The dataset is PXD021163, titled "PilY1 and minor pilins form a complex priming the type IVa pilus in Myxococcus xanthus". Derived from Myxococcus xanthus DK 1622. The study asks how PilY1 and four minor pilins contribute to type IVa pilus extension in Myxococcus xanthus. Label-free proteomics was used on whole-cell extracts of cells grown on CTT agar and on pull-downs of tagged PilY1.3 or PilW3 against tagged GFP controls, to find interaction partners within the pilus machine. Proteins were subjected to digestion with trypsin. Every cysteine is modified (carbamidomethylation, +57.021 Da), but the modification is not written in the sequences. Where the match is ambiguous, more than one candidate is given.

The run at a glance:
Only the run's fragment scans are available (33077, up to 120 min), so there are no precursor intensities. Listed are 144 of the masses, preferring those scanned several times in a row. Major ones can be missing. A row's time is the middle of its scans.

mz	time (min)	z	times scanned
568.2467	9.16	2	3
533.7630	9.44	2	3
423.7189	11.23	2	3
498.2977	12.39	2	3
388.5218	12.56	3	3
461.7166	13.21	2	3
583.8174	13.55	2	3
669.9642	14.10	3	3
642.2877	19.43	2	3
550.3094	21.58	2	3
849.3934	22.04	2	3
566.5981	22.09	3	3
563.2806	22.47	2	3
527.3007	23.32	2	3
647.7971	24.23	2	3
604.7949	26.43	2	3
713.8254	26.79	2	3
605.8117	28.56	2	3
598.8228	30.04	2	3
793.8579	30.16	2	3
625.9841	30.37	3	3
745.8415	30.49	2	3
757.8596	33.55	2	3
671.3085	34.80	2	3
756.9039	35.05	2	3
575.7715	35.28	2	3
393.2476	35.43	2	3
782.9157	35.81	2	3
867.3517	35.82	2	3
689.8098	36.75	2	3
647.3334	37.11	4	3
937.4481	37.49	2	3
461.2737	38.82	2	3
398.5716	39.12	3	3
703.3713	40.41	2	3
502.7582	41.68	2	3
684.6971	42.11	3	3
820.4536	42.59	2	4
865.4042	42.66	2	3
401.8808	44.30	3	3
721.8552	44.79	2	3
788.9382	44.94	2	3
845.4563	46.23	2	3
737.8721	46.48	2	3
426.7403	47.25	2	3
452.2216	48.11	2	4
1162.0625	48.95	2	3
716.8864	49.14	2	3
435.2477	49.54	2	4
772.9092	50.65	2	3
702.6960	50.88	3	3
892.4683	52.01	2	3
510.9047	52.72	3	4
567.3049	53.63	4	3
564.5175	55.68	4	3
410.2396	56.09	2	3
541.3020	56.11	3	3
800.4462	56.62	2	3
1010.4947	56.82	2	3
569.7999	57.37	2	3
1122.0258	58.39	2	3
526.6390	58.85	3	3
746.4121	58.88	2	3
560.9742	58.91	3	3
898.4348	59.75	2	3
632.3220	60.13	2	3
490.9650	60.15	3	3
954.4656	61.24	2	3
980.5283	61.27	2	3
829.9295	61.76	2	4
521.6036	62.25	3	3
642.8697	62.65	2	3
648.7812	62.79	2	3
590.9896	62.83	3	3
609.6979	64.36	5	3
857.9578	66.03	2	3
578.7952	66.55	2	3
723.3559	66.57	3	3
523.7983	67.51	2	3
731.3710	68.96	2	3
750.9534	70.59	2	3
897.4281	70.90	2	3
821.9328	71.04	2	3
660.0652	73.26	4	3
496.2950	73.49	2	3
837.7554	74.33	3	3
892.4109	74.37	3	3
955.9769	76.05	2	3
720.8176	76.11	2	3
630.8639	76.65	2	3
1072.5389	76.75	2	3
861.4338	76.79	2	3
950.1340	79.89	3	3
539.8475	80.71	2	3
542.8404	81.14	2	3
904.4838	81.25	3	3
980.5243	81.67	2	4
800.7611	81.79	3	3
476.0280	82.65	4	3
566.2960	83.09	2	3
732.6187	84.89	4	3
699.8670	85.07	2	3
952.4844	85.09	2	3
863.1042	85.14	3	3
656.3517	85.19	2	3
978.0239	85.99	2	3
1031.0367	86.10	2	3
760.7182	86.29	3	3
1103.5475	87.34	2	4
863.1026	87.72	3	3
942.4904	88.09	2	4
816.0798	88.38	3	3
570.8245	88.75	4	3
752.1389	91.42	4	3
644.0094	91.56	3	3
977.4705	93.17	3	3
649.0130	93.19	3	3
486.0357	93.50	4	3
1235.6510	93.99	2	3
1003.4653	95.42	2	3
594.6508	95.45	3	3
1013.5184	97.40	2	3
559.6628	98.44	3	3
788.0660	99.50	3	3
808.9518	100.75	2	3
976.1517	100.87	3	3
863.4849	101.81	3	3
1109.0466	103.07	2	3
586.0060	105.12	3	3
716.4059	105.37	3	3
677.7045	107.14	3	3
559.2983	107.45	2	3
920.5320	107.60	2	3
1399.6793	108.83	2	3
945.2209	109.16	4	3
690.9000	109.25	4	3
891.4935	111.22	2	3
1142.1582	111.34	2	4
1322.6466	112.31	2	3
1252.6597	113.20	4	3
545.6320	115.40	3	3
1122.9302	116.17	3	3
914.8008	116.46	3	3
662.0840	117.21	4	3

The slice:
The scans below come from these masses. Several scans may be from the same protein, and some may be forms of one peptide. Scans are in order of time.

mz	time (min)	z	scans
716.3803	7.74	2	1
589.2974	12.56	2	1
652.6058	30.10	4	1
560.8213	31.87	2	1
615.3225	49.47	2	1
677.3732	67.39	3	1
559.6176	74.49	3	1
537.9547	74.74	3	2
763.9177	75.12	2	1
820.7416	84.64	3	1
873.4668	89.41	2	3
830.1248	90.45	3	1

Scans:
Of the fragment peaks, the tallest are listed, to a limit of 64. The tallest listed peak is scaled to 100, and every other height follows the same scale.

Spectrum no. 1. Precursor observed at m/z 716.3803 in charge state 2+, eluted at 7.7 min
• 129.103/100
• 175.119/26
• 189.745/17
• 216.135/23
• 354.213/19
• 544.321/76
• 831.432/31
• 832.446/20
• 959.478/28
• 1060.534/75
Fragment ions: 175.119: y1; 831.432: y9; 959.478: y10; 1060.534: y11; 354.213: b4-H2O; 129.103: a2; 216.135: a3
Sequence: VGSKTQGTVSPSGAR
Probability correct: 90%

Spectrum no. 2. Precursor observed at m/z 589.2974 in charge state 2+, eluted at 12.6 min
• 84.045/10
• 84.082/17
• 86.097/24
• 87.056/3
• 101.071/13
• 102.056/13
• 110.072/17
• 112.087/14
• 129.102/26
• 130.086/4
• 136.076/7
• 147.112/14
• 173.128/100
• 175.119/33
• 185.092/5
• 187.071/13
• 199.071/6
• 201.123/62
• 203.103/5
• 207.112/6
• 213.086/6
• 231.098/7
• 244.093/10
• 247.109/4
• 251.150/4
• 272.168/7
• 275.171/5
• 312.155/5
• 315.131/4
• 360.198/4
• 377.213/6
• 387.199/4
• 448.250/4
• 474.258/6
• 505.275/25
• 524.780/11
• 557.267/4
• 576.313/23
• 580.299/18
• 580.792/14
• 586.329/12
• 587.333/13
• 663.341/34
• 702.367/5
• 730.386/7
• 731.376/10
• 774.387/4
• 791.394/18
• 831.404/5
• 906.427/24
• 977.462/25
Fragment ions: 175.119: y1; 377.213: y3; 448.250: y4; 505.275: y5; 576.313: y6; 663.341: y7; 791.394: y8; 906.427: y9; 977.462: y10; 201.123: b2; 387.199: y8-H2O++; 173.128: a2; 185.092: internal TT-H2O; 187.071: internal AD; 203.103: internal TT; 244.093: internal DQ; 315.131: internal ADQ; 84.045: imm Q-NH3; 86.097: imm L/I; 101.071: imm Q; 112.087: imm R-NH3
Sequence: SLADQSAGATTR
Probability correct: 90%

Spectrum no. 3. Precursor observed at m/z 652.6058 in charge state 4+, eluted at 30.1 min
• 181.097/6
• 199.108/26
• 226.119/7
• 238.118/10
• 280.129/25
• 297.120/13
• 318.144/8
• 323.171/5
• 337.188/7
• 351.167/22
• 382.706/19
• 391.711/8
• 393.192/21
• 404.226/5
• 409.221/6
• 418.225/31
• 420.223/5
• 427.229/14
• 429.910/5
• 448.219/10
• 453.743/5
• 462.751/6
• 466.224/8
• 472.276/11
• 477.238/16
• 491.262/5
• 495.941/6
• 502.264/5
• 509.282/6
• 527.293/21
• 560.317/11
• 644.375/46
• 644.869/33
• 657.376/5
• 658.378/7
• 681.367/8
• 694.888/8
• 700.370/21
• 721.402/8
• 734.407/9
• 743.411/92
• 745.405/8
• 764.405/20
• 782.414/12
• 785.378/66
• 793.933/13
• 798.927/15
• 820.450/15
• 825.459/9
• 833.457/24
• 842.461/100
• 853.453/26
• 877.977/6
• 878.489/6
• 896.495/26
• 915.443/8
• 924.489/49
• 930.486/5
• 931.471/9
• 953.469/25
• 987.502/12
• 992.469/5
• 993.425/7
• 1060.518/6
Fragment ions: 560.317: y10++; 429.910: y12+++; 694.888: y13++; 743.411: y14++; 495.941: y14+++; 793.933: y15++; 842.461: y16++; 877.977: y17++; 527.293: b5; 681.367: b7; 782.414: b8; 391.711: b8++; 853.453: b9; 427.229: b9++; 924.489: b10; 462.751: b10++; 404.226: y7-NH3++; 734.407: y14-H2O++; 833.457: y16-H2O++; 409.221: b4-NH3; 509.282: b5-H2O; 764.405: b8-H2O; 382.706: b8-H2O++; 418.225: b9-H2O++; 453.743: b10-H2O++; 502.264: b11-H2O++; 700.370: b15-H2O++; 825.459: a9; 896.495: a10; 181.097: internal TP-H2O; 199.108: internal TP
Sequence: RPATTPGTAAPTPTPAPTPRPTPTPR
Probability correct: 90%

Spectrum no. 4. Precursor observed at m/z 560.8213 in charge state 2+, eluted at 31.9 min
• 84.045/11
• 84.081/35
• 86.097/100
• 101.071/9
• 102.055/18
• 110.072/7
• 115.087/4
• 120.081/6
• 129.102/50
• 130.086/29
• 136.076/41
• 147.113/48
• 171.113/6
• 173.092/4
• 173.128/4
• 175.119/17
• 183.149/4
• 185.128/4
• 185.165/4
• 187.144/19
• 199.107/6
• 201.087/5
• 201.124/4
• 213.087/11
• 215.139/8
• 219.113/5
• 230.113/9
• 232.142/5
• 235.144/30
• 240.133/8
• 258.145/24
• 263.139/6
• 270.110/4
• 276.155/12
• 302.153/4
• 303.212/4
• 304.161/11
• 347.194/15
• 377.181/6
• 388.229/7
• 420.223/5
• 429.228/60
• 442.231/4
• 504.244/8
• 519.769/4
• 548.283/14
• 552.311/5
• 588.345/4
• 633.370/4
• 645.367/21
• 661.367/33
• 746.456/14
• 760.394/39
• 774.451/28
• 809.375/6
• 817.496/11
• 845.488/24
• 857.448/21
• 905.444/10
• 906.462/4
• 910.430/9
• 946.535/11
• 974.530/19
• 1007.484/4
Fragment ions: 147.113: y1; 276.155: y2; 347.194: y3; 548.283: b4; 661.367: b5; 774.451: b6; 845.488: b7; 974.530: b8; 129.102: y1-H2O; 130.086: y1-NH3; 258.145: y2-H2O; 633.370: a5; 746.456: a6; 817.496: a7; 946.535: a8; 552.311: parent-NH3++; 173.092: internal AE-CO; 185.128: internal IA; 201.087: internal AE; 235.144: internal VY-CO; 263.139: internal VY; 84.045: imm E-H2O; 84.081: imm K-NH3; 86.097: imm L/I; 102.055: imm E; 136.076: imm Y
Sequence: RVYELIAEK
Probability correct: 99%

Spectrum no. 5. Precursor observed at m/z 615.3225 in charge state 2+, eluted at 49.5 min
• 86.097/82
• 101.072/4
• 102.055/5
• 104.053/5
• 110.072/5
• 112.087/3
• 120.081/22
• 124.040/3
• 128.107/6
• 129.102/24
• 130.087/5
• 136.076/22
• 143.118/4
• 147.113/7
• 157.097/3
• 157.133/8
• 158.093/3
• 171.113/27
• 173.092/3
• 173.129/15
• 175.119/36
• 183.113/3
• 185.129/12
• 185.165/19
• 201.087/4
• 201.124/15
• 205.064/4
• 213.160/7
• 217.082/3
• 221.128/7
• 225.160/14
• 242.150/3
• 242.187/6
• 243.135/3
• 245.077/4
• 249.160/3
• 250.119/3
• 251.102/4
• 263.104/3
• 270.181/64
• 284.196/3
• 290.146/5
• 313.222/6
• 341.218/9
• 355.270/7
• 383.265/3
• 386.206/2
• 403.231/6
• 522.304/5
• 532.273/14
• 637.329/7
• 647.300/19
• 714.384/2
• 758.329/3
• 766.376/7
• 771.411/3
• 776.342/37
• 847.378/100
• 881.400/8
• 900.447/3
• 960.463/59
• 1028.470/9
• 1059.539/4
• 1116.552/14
Fragment ions: 175.119: y1; 290.146: y2; 403.231: y3; 532.273: y4; 647.300: y5; 776.342: y6; 847.378: y7; 960.463: y8; 1059.539: y9; 1116.552: y10; 171.113: b2; 270.181: b3; 383.265: b4; 158.093: y1-NH3; 386.206: y3-NH3; 758.329: y6-H2O; 143.118: a2; 242.187: a3; 355.270: a4; 129.102: internal GV-CO; 157.097: internal GV; 157.133: internal IA-CO; 173.092: internal AE-CO; 185.129: internal IA; 185.165: internal VI-CO; 201.087: internal AE; 213.160: internal VI; 217.082: internal ED-CO; 243.135: internal EL; 245.077: internal ED; 284.196: internal VIA; 341.218: internal GVIA; 86.097: imm L/I; 102.055: imm E; 112.087: imm R-NH3
Sequence: LGVIAEDELDR
Probability correct: 99%

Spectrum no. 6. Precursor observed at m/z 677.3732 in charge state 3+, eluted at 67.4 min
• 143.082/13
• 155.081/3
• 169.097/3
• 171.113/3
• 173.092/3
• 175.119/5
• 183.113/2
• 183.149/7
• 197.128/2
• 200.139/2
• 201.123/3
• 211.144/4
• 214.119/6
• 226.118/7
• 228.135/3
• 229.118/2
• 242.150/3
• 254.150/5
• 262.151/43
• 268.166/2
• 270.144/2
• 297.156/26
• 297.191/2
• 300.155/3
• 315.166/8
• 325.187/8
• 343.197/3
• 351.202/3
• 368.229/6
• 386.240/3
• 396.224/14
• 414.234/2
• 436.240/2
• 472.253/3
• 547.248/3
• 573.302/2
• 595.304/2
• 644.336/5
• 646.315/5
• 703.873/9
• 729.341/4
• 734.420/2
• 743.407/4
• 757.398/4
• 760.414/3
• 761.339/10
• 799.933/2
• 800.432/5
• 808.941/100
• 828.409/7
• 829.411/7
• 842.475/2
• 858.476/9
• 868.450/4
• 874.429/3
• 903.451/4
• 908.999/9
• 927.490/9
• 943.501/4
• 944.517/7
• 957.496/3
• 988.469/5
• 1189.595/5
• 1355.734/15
Fragment ions: 175.119: y1; 262.151: y2; 903.451: y9; 703.873: y13++; 760.414: y14++; 808.941: y15++; 858.476: y16++; 908.999: y17++; 944.517: y18++; 143.082: b2; 214.119: b3; 315.166: b4; 414.234: b5; 1189.595: y11-NH3; 595.304: y11-NH3++; 799.933: y15-H2O++; 800.432: y15-NH3++; 297.156: b4-H2O; 396.224: b5-H2O; 386.240: a5; 155.081: internal AT-H2O; 173.092: internal AT; 183.113: internal TV-H2O; 183.149: internal PI-CO; 197.128: internal VP; 201.123: internal TV; 211.144: internal PI; 343.197: internal AATV
Sequence: AAATVPITVFRPSSVVGDSR
Probability correct: 90%

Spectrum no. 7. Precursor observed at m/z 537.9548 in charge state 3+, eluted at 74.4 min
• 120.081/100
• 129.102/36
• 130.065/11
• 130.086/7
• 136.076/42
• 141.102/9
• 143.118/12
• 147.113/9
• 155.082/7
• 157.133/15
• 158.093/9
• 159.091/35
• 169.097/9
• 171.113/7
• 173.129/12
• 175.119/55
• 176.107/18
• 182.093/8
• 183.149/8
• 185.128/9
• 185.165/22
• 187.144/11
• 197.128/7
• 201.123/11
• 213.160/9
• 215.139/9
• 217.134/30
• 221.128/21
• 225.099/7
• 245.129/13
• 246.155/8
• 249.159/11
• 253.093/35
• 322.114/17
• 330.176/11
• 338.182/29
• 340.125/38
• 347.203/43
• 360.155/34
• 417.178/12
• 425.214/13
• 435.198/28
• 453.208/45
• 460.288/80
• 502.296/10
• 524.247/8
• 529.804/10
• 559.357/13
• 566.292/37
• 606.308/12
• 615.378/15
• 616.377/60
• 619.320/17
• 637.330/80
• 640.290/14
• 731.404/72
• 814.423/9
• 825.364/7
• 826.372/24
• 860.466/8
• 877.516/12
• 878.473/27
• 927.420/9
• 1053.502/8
Fragment ions: 175.119: y1; 246.155: y2; 347.203: y3; 460.288: y4; 559.357: y5; 616.377: y6; 731.404: y7; 878.473: y8; 253.093: b2; 340.125: b3; 453.208: b4; 566.292: b5; 637.330: b6; 1053.502: b10; 158.093: y1-NH3; 330.176: y3-NH3; 860.466: y8-H2O; 322.114: b3-H2O; 435.198: b4-H2O; 619.320: b6-H2O; 225.099: a2; 425.214: a4; 141.102: internal AP-CO; 157.133: internal IA-CO; 169.097: internal AP; 173.129: internal SI-CO; 185.128: internal IA; 185.165: internal VI-CO; 187.144: internal IT-CO; 197.128: internal IT-H2O; 201.123: internal SI; 213.160: internal VI; 215.139: internal IT; 217.134: internal PF-CO; 245.129: internal PF; 338.182: internal HSI; 360.155: internal PFD; 417.178: internal PFDG; 120.081: imm F
Sequence: DHSIIAPFDGVITAR
Probability correct: 99%

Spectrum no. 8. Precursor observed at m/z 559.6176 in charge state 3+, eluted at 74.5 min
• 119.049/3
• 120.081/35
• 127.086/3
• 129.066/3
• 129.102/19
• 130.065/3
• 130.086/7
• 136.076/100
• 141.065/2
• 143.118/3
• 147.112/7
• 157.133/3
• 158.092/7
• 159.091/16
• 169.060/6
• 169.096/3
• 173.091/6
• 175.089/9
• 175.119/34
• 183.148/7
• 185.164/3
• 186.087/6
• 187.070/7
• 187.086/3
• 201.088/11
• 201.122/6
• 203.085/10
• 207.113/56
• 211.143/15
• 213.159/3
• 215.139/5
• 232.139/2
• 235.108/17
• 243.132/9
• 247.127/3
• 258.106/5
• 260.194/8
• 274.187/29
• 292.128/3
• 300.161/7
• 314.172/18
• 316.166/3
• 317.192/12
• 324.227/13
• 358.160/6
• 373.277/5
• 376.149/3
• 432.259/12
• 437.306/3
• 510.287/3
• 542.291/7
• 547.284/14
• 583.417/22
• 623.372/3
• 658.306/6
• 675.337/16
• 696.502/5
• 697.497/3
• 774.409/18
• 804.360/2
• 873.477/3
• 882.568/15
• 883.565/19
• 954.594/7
Fragment ions: 175.119: y1; 274.187: y2; 432.259: y4; 547.284: y5; 675.337: y6; 774.409: y7; 873.477: y8; 186.087: b2; 804.360: b7; 169.060: b2-NH3; 158.092: a2; 120.081: imm F; 159.091: imm W
Sequence: GQEGFVWVVQDGTVR
Probability correct: 99%
Another precursor seems to contribute: YAGEIPLILK (2+), giving 147.112: y1; 235.108: b2; 260.194: y2; 292.128: b3; 373.277: y3; 583.417: y5; 696.502: y6; 882.568: y8

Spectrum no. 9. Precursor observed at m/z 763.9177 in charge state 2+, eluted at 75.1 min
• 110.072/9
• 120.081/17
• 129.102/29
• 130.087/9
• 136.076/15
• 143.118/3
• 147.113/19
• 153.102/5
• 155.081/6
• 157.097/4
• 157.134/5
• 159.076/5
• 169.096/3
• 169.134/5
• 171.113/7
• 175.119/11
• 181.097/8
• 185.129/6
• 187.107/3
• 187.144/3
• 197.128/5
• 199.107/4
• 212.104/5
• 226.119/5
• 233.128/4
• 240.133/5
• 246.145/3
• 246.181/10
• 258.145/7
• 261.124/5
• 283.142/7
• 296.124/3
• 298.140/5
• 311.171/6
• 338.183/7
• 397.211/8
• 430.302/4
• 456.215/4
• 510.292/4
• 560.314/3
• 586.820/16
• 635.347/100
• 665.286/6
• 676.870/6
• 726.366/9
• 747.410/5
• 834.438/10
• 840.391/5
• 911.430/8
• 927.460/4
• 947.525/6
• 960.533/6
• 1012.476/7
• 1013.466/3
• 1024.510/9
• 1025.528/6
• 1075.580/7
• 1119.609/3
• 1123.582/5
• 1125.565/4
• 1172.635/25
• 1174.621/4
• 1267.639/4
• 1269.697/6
Fragment ions: 147.113: y1; 246.181: y2; 430.302: y4; 747.410: y7; 834.438: y8; 947.525: y9; 1075.580: y11; 1172.635: y12; 586.820: y12++; 1269.697: y13; 635.347: y13++; 157.097: b2; 258.145: b3; 130.087: y1-NH3; 676.870: y14-H2O++; 240.133: b3-H2O; 129.102: a2; 155.081: internal PG; 157.134: internal AL-CO; 159.076: internal GT; 171.113: internal TP-CO; 181.097: internal TP-H2O; 185.129: internal AL; 199.107: internal TP; 226.119: internal PGA
Sequence: VGTPPGALSGMEALVK
Probability correct: 99%

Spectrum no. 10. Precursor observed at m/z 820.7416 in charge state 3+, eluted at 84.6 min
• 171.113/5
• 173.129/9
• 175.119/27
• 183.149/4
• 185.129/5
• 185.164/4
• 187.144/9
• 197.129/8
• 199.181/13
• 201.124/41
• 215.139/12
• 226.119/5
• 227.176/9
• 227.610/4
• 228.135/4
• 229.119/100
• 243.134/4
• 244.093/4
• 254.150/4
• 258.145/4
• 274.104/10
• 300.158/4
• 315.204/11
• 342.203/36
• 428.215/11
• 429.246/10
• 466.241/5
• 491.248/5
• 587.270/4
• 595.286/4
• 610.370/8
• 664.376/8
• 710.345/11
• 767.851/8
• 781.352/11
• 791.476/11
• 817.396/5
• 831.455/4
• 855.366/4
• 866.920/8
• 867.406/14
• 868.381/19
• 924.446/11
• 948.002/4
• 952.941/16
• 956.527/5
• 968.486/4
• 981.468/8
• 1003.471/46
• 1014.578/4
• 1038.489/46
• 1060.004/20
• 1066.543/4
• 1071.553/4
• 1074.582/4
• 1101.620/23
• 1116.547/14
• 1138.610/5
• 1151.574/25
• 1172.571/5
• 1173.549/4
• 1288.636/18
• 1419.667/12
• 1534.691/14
Fragment ions: 175.119: y1; 466.241: y3; 595.286: y4; 781.352: y6; 868.381: y7; 981.468: y8; 1038.489: y9; 1151.574: y10; 1288.636: y11; 1419.667: y12; 710.345: y12++; 1534.691: y13; 767.851: y13++; 817.396: y14++; 866.920: y15++; 924.446: y16++; 952.941: y17++; 1003.471: y18++; 1060.004: y19++; 1116.547: y20++; 229.119: b2; 342.203: b3; 1172.571: b11; 201.124: a2; 171.113: internal LG; 187.144: internal LT-CO; 197.129: internal LT-H2O; 199.181: internal LL-CO; 215.139: internal LT; 227.176: internal LL; 243.134: internal EL; 258.145: internal GLS; 274.104: internal TGD
Sequence: VELLTGDVVDMHLGLSGEEYQR
Probability correct: 99%

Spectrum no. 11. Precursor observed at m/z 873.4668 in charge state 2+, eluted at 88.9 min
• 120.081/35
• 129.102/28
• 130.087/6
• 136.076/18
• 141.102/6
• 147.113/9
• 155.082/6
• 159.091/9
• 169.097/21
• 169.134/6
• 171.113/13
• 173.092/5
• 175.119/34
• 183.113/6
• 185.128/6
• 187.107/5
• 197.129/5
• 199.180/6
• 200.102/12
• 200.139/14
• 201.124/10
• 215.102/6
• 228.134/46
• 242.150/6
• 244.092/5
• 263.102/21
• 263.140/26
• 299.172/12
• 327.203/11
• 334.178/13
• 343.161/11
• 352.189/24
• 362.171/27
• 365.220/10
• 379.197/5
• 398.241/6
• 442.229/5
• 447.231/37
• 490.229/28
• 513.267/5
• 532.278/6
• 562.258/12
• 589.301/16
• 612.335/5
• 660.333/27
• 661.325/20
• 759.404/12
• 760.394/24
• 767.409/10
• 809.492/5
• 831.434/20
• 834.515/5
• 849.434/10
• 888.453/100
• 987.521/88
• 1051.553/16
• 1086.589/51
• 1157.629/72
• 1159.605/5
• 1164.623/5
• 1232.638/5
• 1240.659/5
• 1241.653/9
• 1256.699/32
Fragment ions: 175.119: y1; 447.231: y4; 562.258: y5; 661.325: y6; 760.394: y7; 831.434: y8; 888.453: y9; 987.521: y10; 1086.589: y11; 1157.629: y12; 1256.699: y13; 263.102: b2; 362.171: b3; 490.229: b4; 589.301: b5; 660.333: b6; 759.404: b7; 334.178: a3; 171.113: internal VA; 187.107: internal DV-CO; 200.139: internal VQ-CO; 215.102: internal DV; 228.134: internal VQ; 299.172: internal QVA; 327.203: internal VQV; 343.161: internal DVQ; 398.241: internal VQVA; 442.229: internal DVQV; 120.081: imm F
Sequence: FDVQVAVVGAVVDASNR
Probability correct: 99%

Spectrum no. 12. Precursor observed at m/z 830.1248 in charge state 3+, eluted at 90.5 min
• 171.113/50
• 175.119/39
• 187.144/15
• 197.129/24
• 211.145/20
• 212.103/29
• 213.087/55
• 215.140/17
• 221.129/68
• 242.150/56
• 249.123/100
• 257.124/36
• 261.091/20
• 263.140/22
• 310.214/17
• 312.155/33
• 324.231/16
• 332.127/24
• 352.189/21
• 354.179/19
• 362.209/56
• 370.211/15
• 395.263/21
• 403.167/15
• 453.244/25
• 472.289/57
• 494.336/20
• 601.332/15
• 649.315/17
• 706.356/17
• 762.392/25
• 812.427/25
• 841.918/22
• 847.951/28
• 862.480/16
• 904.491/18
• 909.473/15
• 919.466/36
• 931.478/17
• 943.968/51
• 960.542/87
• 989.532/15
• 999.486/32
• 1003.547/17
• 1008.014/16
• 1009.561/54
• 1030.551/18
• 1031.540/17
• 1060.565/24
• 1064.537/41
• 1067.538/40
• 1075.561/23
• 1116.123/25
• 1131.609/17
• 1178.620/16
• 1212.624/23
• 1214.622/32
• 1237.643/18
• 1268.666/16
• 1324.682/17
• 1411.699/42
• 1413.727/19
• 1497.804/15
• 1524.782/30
Fragment ions: 175.119: y1; 472.289: y4; 601.332: y5; 1237.643: y13; 1324.682: y14; 1411.699: y15; 706.356: y15++; 1524.782: y16; 812.427: y17++; 847.951: y18++; 904.491: y19++; 1009.561: y21++; 171.113: b2; 242.150: b3; 370.211: b5; 1075.561: y11-H2O; 453.244: b6-H2O; 324.231: internal PLL; 494.336: internal PLLAV
Sequence: VAAAGTPLLAVLSSGSGGGAHLEPSLR
Probability correct: 99%

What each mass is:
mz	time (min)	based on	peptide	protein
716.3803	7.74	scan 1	VGSKTQGTVSPSGAR	Efflux transporter, RND family, MFP subunit (Q1D846)
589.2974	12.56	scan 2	SLADQSAGATTR	Methyl-accepting chemotaxis protein (Q1DCF2)
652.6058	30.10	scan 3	RPATTPGTAAPTPTPAPTPRPTPTPR	-
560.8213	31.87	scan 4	RVYELIAEK	Thioester reductase (TE) domain-containing protein (Q1D7Z4)
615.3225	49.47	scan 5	LGVIAEDELDR	Thioester reductase (TE) domain-containing protein (Q1D7Z4)
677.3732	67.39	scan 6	AAATVPITVFRPSSVVGDSR	Thioester reductase (TE) domain-containing protein (Q1D7Z4)
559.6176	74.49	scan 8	GQEGFVWVVQDGTVR	Efflux transporter, RND family, MFP subunit (Q1D846)
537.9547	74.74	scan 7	DHSIIAPFDGVITAR	Efflux transporter, RND family, MFP subunit (Q1D846)
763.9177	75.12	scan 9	VGTPPGALSGMEALVK	Methyl-accepting chemotaxis protein (Q1DCF2)
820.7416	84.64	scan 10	VELLTGDVVDMHLGLSGEEYQR	Thioester reductase (TE) domain-containing protein (Q1D7Z4)
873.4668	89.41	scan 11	FDVQVAVVGAVVDASNR	Efflux transporter, RND family, MFP subunit (Q1D846)
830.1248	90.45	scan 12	VAAAGTPLLAVLSSGSGGGAHLEPSLR	Methyl-accepting chemotaxis protein (Q1DCF2)

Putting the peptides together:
- Scans 1, 7, 8 and 11: 4 peptides of Efflux transporter, RND family, MFP subunit (MXAN_2968, Q1D846). These scans cover residues 180-194, 235-266 and 315-329 of its 373 residues.
- Scans 2, 9 and 12: 3 peptides of Methyl-accepting chemotaxis protein (MXAN_1414, Q1DCF2). These scans cover residues 68-94, 116-131 and 483-494 of its 609 residues.
- Scans 4, 5, 6 and 10: 4 peptides of Thioester reductase (TE) domain-containing protein (MXAN_3020, Q1D7Z4). These scans cover residues 63-84, 145-155, 177-196 and 270-278 of its 380 residues.